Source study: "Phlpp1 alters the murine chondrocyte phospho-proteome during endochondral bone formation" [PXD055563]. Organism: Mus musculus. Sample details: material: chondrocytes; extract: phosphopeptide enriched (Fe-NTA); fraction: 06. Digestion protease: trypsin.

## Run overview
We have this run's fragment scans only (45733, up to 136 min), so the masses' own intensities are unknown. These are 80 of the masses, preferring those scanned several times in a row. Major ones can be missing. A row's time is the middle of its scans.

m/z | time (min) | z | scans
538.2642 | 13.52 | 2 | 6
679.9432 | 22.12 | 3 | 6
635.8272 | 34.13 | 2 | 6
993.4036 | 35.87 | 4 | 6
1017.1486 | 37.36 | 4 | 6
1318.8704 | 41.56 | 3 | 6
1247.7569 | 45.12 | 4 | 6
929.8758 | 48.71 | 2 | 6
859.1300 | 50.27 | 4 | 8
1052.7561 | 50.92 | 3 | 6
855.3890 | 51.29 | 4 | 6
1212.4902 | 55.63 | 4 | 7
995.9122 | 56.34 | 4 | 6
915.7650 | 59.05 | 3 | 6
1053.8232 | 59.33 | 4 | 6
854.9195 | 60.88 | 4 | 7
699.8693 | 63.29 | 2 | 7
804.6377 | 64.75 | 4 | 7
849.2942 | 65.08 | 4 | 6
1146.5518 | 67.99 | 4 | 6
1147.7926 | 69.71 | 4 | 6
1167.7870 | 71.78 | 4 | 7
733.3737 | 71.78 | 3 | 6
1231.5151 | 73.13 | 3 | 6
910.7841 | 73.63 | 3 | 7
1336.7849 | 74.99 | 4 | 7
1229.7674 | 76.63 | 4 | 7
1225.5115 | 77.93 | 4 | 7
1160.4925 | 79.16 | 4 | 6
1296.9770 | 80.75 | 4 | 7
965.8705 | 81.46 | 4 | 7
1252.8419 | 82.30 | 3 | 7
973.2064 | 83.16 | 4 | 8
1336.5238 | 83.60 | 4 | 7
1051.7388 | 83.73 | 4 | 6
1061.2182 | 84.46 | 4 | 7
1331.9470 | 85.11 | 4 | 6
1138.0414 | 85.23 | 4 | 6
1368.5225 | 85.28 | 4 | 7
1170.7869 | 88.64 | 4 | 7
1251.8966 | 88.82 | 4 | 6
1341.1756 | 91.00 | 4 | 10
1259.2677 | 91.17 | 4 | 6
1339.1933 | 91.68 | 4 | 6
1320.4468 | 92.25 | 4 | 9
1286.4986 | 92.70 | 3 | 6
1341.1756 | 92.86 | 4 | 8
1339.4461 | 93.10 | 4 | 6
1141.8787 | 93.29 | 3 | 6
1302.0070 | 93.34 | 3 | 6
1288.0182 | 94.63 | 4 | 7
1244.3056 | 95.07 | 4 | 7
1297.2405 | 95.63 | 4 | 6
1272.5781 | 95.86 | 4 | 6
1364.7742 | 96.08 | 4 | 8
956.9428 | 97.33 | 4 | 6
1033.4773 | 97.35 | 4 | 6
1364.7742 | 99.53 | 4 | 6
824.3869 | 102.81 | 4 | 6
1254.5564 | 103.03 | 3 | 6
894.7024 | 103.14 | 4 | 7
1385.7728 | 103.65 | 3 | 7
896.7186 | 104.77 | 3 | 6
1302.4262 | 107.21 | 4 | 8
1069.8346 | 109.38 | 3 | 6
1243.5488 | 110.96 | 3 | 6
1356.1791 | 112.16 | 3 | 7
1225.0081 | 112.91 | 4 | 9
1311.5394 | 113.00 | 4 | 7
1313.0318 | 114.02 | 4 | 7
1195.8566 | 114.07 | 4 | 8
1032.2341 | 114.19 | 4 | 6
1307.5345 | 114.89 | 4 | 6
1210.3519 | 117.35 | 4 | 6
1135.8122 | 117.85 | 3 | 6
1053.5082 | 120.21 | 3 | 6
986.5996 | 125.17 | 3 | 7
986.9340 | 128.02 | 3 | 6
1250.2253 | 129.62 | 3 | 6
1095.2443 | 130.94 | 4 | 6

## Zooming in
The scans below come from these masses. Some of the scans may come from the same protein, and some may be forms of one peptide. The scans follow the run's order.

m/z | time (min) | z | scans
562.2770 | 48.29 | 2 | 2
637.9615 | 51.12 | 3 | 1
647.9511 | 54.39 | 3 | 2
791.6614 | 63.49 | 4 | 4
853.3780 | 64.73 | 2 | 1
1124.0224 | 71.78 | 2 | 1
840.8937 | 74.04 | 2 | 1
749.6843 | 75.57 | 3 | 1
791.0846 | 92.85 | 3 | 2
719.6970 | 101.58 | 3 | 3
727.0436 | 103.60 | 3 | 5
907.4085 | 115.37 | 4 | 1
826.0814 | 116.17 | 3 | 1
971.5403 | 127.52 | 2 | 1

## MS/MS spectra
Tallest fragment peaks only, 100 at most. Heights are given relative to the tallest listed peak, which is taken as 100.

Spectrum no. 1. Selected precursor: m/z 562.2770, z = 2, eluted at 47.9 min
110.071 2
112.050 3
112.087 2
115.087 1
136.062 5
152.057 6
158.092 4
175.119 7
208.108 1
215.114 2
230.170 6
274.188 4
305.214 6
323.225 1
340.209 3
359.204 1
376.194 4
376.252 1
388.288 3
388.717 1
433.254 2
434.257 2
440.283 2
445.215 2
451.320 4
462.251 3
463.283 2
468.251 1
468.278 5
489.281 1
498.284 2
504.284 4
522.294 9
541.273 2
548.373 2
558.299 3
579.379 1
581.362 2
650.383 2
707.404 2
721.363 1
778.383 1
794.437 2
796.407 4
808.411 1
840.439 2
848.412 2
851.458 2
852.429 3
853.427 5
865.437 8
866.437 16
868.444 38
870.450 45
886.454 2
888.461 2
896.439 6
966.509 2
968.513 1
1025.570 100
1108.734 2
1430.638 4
Candidate sequences:
1. (tmtpro)-YLS(ph)GSGR: 90%
Protein: Brefeldin A-inhibited guanine nucleotide-exchange protein 2 (Arfgef2, A2A5R2)
Annotation: immonium R-17 (112.087), y1-17 (158.092), y1 (175.119), y2-17 (215.114), tag ion (305.214), y4 (376.194), a1 (440.283), y5-98 (445.215), b1 (468.278), y6-98 (558.299), b2 (581.362), b3-98 (650.383), b4-98 (707.404), b5-98 (794.437), b6-98 (851.458)

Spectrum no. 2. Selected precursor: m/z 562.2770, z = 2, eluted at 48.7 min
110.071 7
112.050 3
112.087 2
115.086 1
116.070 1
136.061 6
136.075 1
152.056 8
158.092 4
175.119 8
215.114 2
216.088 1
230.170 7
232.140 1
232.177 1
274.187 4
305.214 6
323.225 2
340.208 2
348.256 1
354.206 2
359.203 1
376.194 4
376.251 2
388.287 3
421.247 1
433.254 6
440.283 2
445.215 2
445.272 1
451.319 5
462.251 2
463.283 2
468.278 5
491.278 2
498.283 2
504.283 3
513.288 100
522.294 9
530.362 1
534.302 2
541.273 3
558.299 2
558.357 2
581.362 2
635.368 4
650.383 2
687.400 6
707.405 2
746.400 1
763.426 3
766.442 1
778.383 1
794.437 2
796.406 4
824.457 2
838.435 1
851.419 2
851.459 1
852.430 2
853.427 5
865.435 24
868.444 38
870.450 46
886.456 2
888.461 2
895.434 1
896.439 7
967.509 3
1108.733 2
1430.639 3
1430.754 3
Same precursor as scan 1. Shared peaks include scan 1's b1, b2, y1 and y4.
Candidate sequences:
1. (tmtpro)-YLS(ph)GSGR: 99%
Protein: Brefeldin A-inhibited guanine nucleotide-exchange protein 2 (Arfgef2, A2A5R2)
Annotation: immonium R-17 (112.087), immonium Y (136.075), y1-17 (158.092), y1 (175.119), y2-17 (215.114), y2 (232.140), tag ion (305.214), y4 (376.194), a1 (440.283), y5-98 (445.215), b1 (468.278), precursor-98^2+ (513.288), y6-98 (558.299), b2 (581.362), b3-98 (650.383), b4-98 (707.405), b5-98 (794.437), b6-98 (851.459)

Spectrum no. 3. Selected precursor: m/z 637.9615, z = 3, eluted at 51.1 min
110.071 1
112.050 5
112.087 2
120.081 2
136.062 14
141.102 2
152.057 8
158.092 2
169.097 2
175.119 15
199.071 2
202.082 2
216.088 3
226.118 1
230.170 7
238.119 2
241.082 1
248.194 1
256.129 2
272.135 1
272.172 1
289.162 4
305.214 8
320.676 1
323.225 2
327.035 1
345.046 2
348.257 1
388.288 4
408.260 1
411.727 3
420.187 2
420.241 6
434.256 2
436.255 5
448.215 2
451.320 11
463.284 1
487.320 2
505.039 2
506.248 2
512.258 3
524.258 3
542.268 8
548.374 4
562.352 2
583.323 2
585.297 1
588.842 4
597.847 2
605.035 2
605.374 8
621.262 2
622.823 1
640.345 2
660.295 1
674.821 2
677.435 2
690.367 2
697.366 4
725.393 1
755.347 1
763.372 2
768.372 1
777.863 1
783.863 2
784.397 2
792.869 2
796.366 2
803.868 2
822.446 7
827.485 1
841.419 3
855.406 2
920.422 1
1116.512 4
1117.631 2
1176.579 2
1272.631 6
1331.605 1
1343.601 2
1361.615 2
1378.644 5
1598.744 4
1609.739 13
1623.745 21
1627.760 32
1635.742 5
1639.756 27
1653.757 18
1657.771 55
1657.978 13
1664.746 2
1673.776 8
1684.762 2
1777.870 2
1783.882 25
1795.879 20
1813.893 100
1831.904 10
Candidate sequences:
1. (tmtpro)-MFGGSGTSSRPSS(ph)NR: 60%
2. (tmtpro)-MFGGSGTSSRPS(ph)SNR: 35%
The fragments leave the site open.
Protein: Vimentin (Vim, P20152)
Annotation (best match): immonium R-17 (112.087), immonium F (120.081), y1-17 (158.092), y1 (175.119), y2-17 (272.135), y2 (289.162), tag ion (305.214), a1 (408.260), b1 (436.255), y5-98 (542.268), b2 (583.323), b3 (640.345), b4 (697.366), b13-98^2+ (763.372), b5 (784.397), b6 (841.419), b10 (1272.631), y14-98 (1378.644)

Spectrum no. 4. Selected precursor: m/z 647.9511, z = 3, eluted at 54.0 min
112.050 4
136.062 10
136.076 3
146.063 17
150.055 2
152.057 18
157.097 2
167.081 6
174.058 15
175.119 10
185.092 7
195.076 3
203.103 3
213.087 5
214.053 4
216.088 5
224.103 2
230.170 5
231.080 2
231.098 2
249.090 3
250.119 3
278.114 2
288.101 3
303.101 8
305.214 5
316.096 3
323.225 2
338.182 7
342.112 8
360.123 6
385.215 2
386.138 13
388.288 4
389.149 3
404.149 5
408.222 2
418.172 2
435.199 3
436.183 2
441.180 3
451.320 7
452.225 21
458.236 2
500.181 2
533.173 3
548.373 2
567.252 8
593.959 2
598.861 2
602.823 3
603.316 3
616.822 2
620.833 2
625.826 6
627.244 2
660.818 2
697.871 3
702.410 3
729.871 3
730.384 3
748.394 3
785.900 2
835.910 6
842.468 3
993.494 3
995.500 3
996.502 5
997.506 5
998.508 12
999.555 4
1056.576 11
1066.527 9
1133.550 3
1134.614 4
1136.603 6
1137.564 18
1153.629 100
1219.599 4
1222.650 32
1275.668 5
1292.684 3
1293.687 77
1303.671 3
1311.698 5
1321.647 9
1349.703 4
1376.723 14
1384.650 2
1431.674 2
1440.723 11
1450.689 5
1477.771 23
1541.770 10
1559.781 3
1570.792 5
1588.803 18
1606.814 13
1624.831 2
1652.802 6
Candidate sequences:
1. (ac)-METM(ox)AS(ph)PGK(tmtpro)DNYR: 80%
2. (ac)-MET(ph)M(ox)ASPGK(tmtpro)DNYR: 20%
The fragments leave the site open.
Protein: Importin subunit alpha-7 (Kpna6, O35345)
Annotation (best match): immonium Y (136.076), a1 (146.063), b1 (174.058), y1 (175.119), ET-28 internal (203.103), ET-18 internal (213.087), TM(ox)-18 internal (231.080), ET internal (231.098), TM(ox) internal (249.090), NY-28 internal (250.119), NY internal (278.114), b2 (303.101), tag ion (305.214), y2 (338.182), b3-18 (386.138), b3 (404.149), y3-17 (435.199), y3 (452.225), b4-18 (533.173), y4 (567.252), y8^2+ (660.818), PGK(tmtpro)D internal (702.410), y12-98^2+ (835.910), y5 (999.555), y6 (1056.576), y7-17 (1136.603), y7 (1153.629), y8-98 (1222.650), y9-98 (1293.687), y10-98 (1440.723), y11-98 (1541.770)

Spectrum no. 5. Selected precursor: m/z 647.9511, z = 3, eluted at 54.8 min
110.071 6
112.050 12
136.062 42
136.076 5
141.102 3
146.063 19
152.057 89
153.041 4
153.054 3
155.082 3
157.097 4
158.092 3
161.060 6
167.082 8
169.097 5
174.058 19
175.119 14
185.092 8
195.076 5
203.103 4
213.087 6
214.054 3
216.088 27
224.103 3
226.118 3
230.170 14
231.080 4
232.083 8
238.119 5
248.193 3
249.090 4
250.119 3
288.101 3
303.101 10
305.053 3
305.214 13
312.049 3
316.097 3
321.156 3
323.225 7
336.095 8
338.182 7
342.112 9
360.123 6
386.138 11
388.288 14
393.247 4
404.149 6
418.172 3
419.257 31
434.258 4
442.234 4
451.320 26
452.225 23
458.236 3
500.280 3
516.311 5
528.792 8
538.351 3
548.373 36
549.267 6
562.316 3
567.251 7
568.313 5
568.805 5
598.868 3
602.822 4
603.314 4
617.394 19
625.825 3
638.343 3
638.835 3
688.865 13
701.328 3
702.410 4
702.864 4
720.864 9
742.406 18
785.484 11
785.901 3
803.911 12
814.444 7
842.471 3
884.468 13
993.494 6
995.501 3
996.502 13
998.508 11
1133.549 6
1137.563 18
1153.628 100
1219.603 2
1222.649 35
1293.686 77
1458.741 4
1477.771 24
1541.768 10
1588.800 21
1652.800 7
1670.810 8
Candidate sequences:
1. (ac)-METM(ox)AS(ph)PGK(tmtpro)DNYR: 99%
Protein: Importin subunit alpha-7 (Kpna6, O35345)
Annotation: immonium Y (136.076), a1 (146.063), y1-17 (158.092), b1 (174.058), y1 (175.119), b2 (303.101), tag ion (305.214), y2-17 (321.156), AS(ph)P internal (336.095), y2 (338.182), b3-18 (386.138), b3 (404.149), y3 (452.225), y5^2+ (500.280), y6^2+ (528.792), y4 (567.251), y7-18^2+ (568.313), y7-17^2+ (568.805), PGK(tmtpro)D internal (702.410), y10-98^2+ (720.864), y7 (1153.628), y8-98 (1222.649), y9-98 (1293.686), y11-98 (1541.768), y12-98 (1670.810)

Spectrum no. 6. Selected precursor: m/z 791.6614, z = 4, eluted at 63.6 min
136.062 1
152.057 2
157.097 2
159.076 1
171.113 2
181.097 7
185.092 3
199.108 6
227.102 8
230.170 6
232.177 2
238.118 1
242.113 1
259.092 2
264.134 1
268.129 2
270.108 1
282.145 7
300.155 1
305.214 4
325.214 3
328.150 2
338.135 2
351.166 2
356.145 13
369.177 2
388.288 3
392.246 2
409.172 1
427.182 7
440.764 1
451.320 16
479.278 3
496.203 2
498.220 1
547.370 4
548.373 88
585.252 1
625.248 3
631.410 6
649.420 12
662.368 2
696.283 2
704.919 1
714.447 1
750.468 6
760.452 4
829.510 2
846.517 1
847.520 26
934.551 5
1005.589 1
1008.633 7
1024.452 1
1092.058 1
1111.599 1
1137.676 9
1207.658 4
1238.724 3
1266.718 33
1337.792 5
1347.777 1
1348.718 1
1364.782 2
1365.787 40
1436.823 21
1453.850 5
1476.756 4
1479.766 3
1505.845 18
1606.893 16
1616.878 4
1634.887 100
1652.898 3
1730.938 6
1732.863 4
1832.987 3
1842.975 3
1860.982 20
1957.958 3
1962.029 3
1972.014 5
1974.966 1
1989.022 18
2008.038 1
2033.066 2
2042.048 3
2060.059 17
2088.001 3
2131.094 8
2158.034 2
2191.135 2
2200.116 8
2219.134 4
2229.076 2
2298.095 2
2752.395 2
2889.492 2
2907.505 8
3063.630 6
Candidate sequences:
1. (tmtpro)-SSPK(tmtpro)EEVAS(ph)EPEEAASPTTPK(tmtpro): 99%
Protein: Nucleolar protein 56 (Nop56, Q9D6Z1)
Annotation: SP-28 internal (157.097), AS internal (159.076), VA internal (171.113), PT-18 internal (181.097), SP internal (185.092), PT internal (199.108), EP internal (227.102), EE internal (259.092), EVA-18 internal (282.145), EVA internal (300.155), tag ion (305.214), y3^2+ (325.214), EPE-18 internal (338.135), EPE internal (356.145), b1 (392.246), PEEA internal (427.182), y1 (451.320), b2 (479.278), PEEAA internal (498.220), y2 (548.373), PEEAAS internal (585.252), y3-18 (631.410), y3 (649.420), y4 (750.468), y5-18 (829.510), y5 (847.520), y6 (934.551), y7 (1005.589), b4 (1008.633), b5 (1137.676), a6 (1238.724), b6 (1266.718), a7 (1337.792), b7-18 (1347.777), b7 (1365.787), b8 (1436.823), b9-98 (1505.845), b10-98 (1634.887), b10 (1732.863), b12-98 (1860.982), b13 (2088.001), b16-98 (2219.134)

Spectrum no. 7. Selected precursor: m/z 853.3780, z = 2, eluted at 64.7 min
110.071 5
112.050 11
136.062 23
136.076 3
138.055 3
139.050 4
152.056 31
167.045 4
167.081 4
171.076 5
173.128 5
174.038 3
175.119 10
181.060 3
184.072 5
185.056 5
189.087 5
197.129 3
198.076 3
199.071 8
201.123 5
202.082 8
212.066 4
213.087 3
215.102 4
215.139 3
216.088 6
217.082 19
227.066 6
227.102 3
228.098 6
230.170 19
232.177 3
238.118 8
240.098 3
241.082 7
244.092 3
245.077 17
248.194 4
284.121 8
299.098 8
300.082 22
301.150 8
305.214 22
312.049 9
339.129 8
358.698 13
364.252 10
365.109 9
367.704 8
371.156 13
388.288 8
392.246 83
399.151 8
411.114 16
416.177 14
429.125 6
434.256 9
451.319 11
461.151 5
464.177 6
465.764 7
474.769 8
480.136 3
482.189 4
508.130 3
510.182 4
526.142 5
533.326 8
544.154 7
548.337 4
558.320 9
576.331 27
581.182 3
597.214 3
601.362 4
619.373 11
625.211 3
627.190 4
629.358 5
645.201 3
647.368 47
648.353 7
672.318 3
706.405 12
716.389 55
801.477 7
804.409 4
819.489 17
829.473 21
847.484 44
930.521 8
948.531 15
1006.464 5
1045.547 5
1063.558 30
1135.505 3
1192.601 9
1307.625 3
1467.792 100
Candidate sequences:
1. (tmtpro)-SPSASITDEDS(ph)NV: 99%
Protein: Liprin-beta-1 (Ppfibp1, Q8C8U0)
Annotation: y2-17 (215.102), y3-98 (301.150), tag ion (305.214), a1 (364.252), b1 (392.246), y4-98 (416.177), TDED internal (461.151), a3 (548.337), b3-18 (558.320), b3 (576.331), a4 (619.373), b4-18 (629.358), b4 (647.368), b5-18 (716.389), a6 (819.489), b6-18 (829.473), b6 (847.484), b7-18 (930.521), b7 (948.531), b8-18 (1045.547), b8 (1063.558), b9 (1192.601), b10 (1307.625)

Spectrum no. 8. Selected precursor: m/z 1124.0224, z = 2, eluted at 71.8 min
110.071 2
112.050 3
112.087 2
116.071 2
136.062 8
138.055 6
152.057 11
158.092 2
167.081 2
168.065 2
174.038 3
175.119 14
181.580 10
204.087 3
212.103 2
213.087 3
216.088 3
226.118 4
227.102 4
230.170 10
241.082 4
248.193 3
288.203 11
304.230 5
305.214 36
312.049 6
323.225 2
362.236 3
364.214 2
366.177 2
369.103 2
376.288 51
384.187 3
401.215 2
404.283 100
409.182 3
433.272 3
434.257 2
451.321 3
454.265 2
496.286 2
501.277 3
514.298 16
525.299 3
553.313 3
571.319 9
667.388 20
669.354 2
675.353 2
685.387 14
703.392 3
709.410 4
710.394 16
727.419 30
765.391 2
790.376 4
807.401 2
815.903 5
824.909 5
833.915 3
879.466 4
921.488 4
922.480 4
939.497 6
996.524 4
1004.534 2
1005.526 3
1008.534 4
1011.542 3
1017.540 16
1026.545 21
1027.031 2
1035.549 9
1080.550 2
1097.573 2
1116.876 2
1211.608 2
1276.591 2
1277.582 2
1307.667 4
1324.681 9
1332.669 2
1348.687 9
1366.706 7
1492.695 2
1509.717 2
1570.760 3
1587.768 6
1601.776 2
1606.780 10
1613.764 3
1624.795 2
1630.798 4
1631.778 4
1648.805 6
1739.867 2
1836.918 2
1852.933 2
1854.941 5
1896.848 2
Candidate sequences:
1. (tmtpro)-VPS(ph)DSS(ph)LGTPDGRPELR: 35%
2. (tmtpro)-VPS(ph)DS(ph)SLGTPDGRPELR: 35%
3. (tmtpro)-VPSDS(ph)S(ph)LGTPDGRPELR: 15%
4. (tmtpro)-VPS(ph)DSSLGT(ph)PDGRPELR: 10%
The fragments leave the site open.
Protein: Cdc42-interacting protein 4 (Trip10, Q8CJ53)
Annotation (best match): immonium R-17 (112.087), y1-17 (158.092), y1 (175.119), PD internal (213.087), PE internal (227.102), y2 (288.203), tag ion (305.214), a1 (376.288), b1 (404.283), y4-18 (496.286), y4 (514.298), b4-98 (685.387), y6-18 (709.410), y6-17 (710.394), y6 (727.419), y8-18 (921.488), y8-17 (922.480), y8 (939.497), y10-17 (1080.550), y10 (1097.573), y13-98 (1366.706)

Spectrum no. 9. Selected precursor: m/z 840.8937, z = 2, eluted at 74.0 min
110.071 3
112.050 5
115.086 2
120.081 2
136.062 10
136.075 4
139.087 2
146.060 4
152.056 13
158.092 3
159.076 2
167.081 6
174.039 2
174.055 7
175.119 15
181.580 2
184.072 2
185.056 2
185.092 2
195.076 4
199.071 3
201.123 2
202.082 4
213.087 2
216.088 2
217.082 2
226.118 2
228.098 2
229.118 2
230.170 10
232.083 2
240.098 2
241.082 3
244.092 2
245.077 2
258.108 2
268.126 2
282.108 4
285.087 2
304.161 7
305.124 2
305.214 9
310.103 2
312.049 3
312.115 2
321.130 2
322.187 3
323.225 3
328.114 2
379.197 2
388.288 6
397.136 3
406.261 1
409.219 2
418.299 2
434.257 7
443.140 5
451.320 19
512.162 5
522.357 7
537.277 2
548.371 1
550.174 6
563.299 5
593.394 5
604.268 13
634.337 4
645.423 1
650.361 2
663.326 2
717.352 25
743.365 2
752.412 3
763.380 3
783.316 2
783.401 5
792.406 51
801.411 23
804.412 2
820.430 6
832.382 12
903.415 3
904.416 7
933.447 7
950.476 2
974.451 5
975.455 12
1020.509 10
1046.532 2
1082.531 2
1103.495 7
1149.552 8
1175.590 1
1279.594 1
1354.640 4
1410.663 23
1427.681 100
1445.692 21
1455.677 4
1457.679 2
Candidate sequences:
1. (tmtpro)-EEAES(ph)TLQSFR: 60%
2. (tmtpro)-EEAEST(ph)LQSFR: 25%
The fragments leave the site open.
Protein: Vimentin (Vim, P20152)
Annotation (best match): immonium F (120.081), y1-17 (158.092), y1 (175.119), tag ion (305.214), y2 (322.187), a1 (406.261), y3 (409.219), b1 (434.257), y4 (537.277), b2 (563.299), b3 (634.337), y5 (650.361), b4 (763.380), y7-98 (820.430), precursor-17^2+ (832.382), b6-98 (933.447), y9-98 (1020.509), b7-98 (1046.532), y10-98 (1149.552)

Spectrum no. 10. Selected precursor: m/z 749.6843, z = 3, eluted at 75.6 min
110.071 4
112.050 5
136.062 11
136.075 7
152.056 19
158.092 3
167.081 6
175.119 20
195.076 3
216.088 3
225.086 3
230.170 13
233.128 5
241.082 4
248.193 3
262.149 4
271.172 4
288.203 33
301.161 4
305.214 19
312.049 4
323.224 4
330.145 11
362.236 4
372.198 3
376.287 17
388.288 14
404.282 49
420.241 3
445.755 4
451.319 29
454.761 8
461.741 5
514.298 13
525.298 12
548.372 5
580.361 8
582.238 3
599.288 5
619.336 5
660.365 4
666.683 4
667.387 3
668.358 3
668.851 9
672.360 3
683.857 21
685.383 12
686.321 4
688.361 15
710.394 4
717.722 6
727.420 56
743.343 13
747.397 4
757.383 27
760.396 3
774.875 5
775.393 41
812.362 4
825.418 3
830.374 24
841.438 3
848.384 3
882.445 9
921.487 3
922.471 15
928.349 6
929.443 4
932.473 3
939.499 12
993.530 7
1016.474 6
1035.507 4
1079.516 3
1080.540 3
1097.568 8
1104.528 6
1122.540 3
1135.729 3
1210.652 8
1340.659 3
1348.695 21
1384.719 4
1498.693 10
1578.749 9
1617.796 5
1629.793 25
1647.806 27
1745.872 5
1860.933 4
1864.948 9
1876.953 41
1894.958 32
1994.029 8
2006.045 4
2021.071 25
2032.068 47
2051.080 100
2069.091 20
Candidate sequences:
1. (tmtpro)-VPS(ph)DSS(ph)LGTPDGRPELR: 65%
2. (tmtpro)-VPS(ph)DS(ph)SLGTPDGRPELR: 35%
The fragments leave the site open.
Protein: Cdc42-interacting protein 4 (Trip10, Q8CJ53)
Annotation (best match): y1-17 (158.092), y1 (175.119), y2 (288.203), tag ion (305.214), a1 (376.287), b1 (404.282), y8-17^2+ (461.741), y4 (514.298), y13-98^2+ (683.857), b4-98 (685.383), y6-17 (710.394), y6 (727.420), y7-17 (825.418), y8-18 (921.487), y8-17 (922.471), y8 (939.499), y10-17 (1080.540), y10 (1097.568), y11 (1210.652)

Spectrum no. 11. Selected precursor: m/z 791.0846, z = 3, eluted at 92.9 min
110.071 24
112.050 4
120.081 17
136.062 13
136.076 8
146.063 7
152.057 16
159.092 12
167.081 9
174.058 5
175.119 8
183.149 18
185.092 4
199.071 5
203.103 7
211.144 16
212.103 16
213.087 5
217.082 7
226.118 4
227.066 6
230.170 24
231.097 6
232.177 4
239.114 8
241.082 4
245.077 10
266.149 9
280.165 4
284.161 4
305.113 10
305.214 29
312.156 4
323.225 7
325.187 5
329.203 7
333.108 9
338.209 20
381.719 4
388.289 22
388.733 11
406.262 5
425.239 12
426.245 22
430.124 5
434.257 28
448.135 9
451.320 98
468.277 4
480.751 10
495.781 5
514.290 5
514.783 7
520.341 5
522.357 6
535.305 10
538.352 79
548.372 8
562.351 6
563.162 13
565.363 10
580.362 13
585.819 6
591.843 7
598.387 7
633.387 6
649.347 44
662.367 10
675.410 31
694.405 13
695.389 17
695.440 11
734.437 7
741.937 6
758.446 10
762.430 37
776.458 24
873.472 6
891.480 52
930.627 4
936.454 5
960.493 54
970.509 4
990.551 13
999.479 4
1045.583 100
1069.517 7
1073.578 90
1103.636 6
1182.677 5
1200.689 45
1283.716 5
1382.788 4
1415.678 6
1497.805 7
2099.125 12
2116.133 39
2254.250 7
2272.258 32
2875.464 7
Candidate sequences:
1. (tmtpro)-ETNLES(ph)LPLVDTHSK(tmtpro): 99%
Protein: Vimentin (Vim, P20152)
Annotation: immonium H (110.071), LP-28 internal (183.149), DT-18 internal (199.071), LP internal (211.144), DT internal (217.082), TH internal (239.114), tag ion (305.214), y3-18^2+ (329.203), y3^2+ (338.209), y4^2+ (388.733), a1 (406.262), PLVD internal (425.239), b1 (434.257), y1 (451.320), y6^2+ (495.781), y2-18 (520.341), b2 (535.305), y2 (538.352), y8-18^2+ (591.843), b3 (649.347), y3 (675.410), a4 (734.437), y4-18 (758.446), b4 (762.430), y4 (776.458), b5 (891.480), b6-98 (960.493), y6 (990.551), b7-98 (1073.578), y7 (1103.636), y8-18 (1182.677), y8 (1200.689), b9-98 (1283.716), b10-98 (1382.788), b11-98 (1497.805)

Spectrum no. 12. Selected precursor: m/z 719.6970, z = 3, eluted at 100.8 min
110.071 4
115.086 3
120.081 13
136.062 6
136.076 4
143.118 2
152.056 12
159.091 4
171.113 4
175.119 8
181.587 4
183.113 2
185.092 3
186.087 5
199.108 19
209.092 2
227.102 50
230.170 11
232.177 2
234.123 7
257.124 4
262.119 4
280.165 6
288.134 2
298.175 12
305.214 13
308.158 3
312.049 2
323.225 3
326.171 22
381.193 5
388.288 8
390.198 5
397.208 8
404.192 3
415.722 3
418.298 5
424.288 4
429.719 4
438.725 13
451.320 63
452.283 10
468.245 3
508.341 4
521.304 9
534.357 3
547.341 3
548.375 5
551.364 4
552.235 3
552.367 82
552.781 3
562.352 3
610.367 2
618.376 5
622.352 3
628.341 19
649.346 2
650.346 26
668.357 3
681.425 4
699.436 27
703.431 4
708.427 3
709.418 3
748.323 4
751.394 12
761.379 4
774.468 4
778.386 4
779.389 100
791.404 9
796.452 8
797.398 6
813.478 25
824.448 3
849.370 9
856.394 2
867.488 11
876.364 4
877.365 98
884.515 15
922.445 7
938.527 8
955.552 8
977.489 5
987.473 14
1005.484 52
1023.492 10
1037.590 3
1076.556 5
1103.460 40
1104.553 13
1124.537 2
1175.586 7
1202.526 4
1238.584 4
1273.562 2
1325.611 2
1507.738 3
Candidate sequences:
1. (tmtpro)-FS(ph)EEPEVAANFTK(tmtpro): 99%
Protein: Nucleolar protein 56 (Nop56, Q9D6Z1)
Annotation: immonium F (120.081), VA-28 internal (143.118), VA internal (171.113), AN internal (186.087), EP-28 internal (199.108), EP-18 internal (209.092), EP internal (227.102), NF-28 internal (234.123), AAN internal (257.124), NF internal (262.119), tag ion (305.214), PEV-18 internal (308.158), PEV internal (326.171), PEVA internal (397.208), AANF internal (404.192), a1 (424.288), y1 (451.320), b1 (452.283), PEVAA internal (468.245), b2-98 (521.304), y2-18 (534.357), y2 (552.367), b3-98 (650.346), y3-18 (681.425), y3 (699.436), b3 (748.323), b4-98 (779.389), y4-17 (796.452), y4 (813.478), a4 (849.370), y5-17 (867.488), b4 (877.365), y5 (884.515), y6-17 (938.527), y6 (955.552), b6-98 (1005.484), y7-17 (1037.590), b6 (1103.460), b7-98 (1104.553), b8-98 (1175.586), b7 (1202.526), b8 (1273.562), b11-98 (1507.738)

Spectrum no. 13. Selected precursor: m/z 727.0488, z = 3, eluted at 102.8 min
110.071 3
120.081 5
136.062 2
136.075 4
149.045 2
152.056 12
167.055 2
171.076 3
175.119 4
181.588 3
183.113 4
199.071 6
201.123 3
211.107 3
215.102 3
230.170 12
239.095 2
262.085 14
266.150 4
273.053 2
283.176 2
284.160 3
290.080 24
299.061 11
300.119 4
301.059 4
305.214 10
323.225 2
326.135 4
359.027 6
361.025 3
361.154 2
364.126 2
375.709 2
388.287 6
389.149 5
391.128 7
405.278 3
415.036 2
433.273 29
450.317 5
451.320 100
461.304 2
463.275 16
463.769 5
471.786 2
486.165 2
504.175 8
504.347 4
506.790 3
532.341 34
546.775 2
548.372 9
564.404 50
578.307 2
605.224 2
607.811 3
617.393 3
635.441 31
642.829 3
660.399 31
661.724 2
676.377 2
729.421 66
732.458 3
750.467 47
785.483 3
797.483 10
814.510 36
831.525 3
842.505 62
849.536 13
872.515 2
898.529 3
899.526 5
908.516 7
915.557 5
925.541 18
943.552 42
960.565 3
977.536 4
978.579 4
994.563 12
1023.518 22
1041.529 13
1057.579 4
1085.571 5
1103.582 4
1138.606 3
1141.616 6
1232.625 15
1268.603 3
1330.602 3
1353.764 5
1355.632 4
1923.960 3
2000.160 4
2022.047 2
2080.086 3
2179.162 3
Candidate sequences:
1. (tmtpro)-QVQS(ph)LTC(cam)EVDALK(tmtpro): 99%
Protein: Vimentin (Vim, P20152)
Annotation: VD internal (215.102), TC(cam) internal (262.085), C(cam)E internal (290.080), tag ion (305.214), C(cam)EV internal (389.149), TC(cam)E internal (391.128), a1 (405.278), b1 (433.273), y1 (451.320), C(cam)EVD internal (504.175), a2 (504.347), b2 (532.341), y2 (564.404), y3 (635.441), b3 (660.399), b4-98 (729.421), y4-18 (732.458), y4 (750.467), y5-18 (831.525), b5-98 (842.505), y5 (849.536), b6-98 (943.552), y6-18 (960.565), y6 (978.579), b6-18 (1023.518), b6 (1041.529), b7-98 (1103.582), y7 (1138.606), b8-98 (1232.625), b8 (1330.602)

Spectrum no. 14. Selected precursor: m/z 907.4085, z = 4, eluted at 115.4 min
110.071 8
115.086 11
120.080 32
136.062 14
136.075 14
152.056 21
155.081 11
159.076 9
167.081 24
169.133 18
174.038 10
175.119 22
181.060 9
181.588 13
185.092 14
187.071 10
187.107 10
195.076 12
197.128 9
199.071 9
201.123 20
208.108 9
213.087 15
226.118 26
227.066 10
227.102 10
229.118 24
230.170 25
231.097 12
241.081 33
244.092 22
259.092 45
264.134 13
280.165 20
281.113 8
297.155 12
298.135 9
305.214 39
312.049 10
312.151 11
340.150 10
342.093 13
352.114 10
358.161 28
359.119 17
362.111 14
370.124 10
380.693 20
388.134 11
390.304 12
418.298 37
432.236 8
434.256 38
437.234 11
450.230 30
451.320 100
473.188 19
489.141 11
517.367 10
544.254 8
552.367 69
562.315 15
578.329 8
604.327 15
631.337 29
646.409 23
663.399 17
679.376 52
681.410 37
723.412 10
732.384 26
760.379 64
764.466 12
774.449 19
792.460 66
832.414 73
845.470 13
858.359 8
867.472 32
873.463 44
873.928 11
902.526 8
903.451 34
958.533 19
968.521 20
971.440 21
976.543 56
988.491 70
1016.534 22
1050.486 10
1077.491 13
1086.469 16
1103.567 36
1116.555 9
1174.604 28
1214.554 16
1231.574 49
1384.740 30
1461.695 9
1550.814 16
Candidate sequences:
1. (tmtpro)-EQS(ph)ELDQDLEDVEEVEEEETGEETK(tmtpro): 99%
Protein: Nucleosome assembly protein 1-like 1 (Nap1l1, P28656)
Annotation: tag ion (305.214), ELD-18 internal (340.150), ELD internal (358.161), DQD internal (359.119), EEE-18 internal (370.124), EEE internal (388.134), b1 (434.256), y1 (451.320), DLED internal (473.188), y2 (552.367), b2 (562.315), b3-98 (631.337), y3-18 (663.399), y3 (681.410), b4-98 (760.379), b4 (858.359), y5 (867.472), b5-98 (873.463), y6 (968.521), b5 (971.440), b6-98 (988.491), b6 (1086.469), b7-98 (1116.555), b8-98 (1231.574)

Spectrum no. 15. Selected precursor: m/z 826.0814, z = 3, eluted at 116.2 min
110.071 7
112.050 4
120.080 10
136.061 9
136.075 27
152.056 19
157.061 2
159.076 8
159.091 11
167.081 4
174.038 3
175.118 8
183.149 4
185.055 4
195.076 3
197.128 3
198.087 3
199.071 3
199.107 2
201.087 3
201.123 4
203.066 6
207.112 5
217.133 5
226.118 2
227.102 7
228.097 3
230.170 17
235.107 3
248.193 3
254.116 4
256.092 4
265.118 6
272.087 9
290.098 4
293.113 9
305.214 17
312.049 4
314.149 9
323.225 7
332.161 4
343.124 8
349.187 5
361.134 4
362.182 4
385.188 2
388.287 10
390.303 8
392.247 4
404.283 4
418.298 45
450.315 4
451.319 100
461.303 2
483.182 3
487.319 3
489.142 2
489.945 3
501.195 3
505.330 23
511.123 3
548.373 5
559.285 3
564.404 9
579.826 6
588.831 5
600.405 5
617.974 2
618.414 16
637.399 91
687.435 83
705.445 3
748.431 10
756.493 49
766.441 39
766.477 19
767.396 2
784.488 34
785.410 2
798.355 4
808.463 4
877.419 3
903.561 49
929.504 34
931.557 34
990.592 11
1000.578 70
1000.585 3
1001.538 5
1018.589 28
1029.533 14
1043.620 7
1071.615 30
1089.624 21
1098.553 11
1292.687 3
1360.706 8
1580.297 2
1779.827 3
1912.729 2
Candidate sequences:
1. (tmtpro)-ISLS(ph)PFSASDSAYEWK(tmtpro): 99%
Protein: Endoribonuclease Dicer (Dicer1, Q8R418)
Annotation: immonium F (120.080), immonium Y (136.075), SA internal (159.076), immonium W (159.091), SD-18 internal (185.055), SL internal (201.123), SD internal (203.066), FS-28 internal (207.112), FS internal (235.107), YE-28 internal (265.118), SDS-18 internal (272.087), SDS internal (290.098), YE internal (293.113), tag ion (305.214), PFS-18 internal (314.149), PFS internal (332.161), SASD internal (361.134), a1 (390.303), b1 (418.298), y1 (451.319), b2-18 (487.319), b2 (505.330), b3-18 (600.405), b3 (618.414), y2 (637.399), b4-98 (687.435), y3-18 (748.431), y3 (766.441), b4-18 (767.396), b5-98 (784.488), b4 (785.410), y4 (929.504), b6-98 (931.557), a6 (1001.538), b7-98 (1018.589), b6 (1029.533), b8-98 (1089.624), b7-18 (1098.553)

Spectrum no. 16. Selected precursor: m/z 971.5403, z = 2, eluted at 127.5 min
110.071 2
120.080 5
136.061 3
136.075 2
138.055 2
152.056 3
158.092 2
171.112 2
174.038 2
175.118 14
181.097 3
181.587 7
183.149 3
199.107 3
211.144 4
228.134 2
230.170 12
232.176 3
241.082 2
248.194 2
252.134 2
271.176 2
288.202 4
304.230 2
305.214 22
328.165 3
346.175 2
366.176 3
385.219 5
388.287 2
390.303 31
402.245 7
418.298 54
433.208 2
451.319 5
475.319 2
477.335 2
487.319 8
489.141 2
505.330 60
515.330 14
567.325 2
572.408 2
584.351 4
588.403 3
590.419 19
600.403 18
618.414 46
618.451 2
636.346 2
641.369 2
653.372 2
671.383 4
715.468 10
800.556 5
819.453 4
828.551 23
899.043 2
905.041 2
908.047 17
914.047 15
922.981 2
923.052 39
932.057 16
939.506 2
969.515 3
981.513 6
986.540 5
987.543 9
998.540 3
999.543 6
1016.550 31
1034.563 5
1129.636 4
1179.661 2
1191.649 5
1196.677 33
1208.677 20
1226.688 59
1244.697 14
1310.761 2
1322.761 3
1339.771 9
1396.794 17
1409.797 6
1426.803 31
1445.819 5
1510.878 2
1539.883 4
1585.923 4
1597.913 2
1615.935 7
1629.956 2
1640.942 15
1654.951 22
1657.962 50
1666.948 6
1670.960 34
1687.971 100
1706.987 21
Candidate sequences:
1. (tmtpro)-ISLPLPTFSS(ph)LNLR: 90%
2. (tmtpro)-ISLPLPTFS(ph)SLNLR: 5%
The fragments leave the site open.
Protein: Vimentin (Vim, P20152)
Annotation (best match): immonium F (120.080), y1-17 (158.092), PT-28 internal (171.112), y1 (175.118), PT-18 internal (181.097), LP-28 internal (183.149), PT internal (199.107), LP internal (211.144), LN internal (228.134), y2-17 (271.176), y2 (288.202), tag ion (305.214), PTF-18 internal (328.165), PTF internal (346.175), y3-17 (385.219), a1 (390.303), y3 (402.245), b1 (418.298), PTFS internal (433.208), a2 (477.335), b2-18 (487.319), b2 (505.330), y4 (515.330), y5-98 (584.351), a3 (590.419), b3-18 (600.403), b3 (618.414), y6-98 (671.383), b4 (715.468), a5 (800.556), b5 (828.551), y9-98 (1016.550), y10-98 (1129.636), y11-98 (1226.688), y12-98 (1339.771), y13-98 (1426.803)

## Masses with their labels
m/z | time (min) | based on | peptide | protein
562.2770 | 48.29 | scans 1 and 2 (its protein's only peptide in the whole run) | (tmtpro)-YLS(ph)GSGR | Arfgef2 (rests on one peptide)
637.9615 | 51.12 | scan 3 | (tmtpro)-MFGGSGTSSRPSS(ph)NR (site uncertain) | Vim
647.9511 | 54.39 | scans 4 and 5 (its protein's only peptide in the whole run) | (ac)-METM(ox)AS(ph)PGK(tmtpro)DNYR | Kpna6 (rests on one peptide)
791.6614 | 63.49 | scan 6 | (tmtpro)-SSPK(tmtpro)EEVAS(ph)EPEEAASPTTPK(tmtpro) | Nop56
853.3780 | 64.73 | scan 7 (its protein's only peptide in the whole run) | (tmtpro)-SPSASITDEDS(ph)NV | Ppfibp1 (rests on one peptide)
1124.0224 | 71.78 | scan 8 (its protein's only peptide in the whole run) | (tmtpro)-VPS(ph)DSS(ph)LGTPDGRPELR (site uncertain) | Trip10 (rests on one peptide)
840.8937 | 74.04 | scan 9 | (tmtpro)-EEAES(ph)TLQSFR (site uncertain) | Vim
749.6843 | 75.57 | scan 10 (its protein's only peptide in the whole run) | (tmtpro)-VPS(ph)DSS(ph)LGTPDGRPELR (site uncertain) | Trip10 (rests on one peptide)
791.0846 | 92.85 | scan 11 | (tmtpro)-ETNLES(ph)LPLVDTHSK(tmtpro) | Vim
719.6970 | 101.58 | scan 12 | (tmtpro)-FS(ph)EEPEVAANFTK(tmtpro) | Nop56
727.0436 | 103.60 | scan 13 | (tmtpro)-QVQS(ph)LTC(cam)EVDALK(tmtpro) | Vim
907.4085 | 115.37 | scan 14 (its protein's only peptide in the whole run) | (tmtpro)-EQS(ph)ELDQDLEDVEEVEEEETGEETK(tmtpro) | Nap1l1 (rests on one peptide)
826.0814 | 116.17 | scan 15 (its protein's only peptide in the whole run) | (tmtpro)-ISLS(ph)PFSASDSAYEWK(tmtpro) | Dicer1 (rests on one peptide)
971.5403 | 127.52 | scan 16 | (tmtpro)-ISLPLPTFSS(ph)LNLR (site uncertain) | Vim

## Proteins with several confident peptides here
- Scans 3, 9, 11, 13 and 16: 5 peptides of Vimentin (Vim, P20152). These scans cover residues 14-28, 197-207, 322-334 and 411-439 of its 466 residues.
- Scans 6 and 12: 2 peptides of Nucleolar protein 56 (Nop56, Q9D6Z1). These scans cover residues 528-548 and 553-565 of its 580 residues.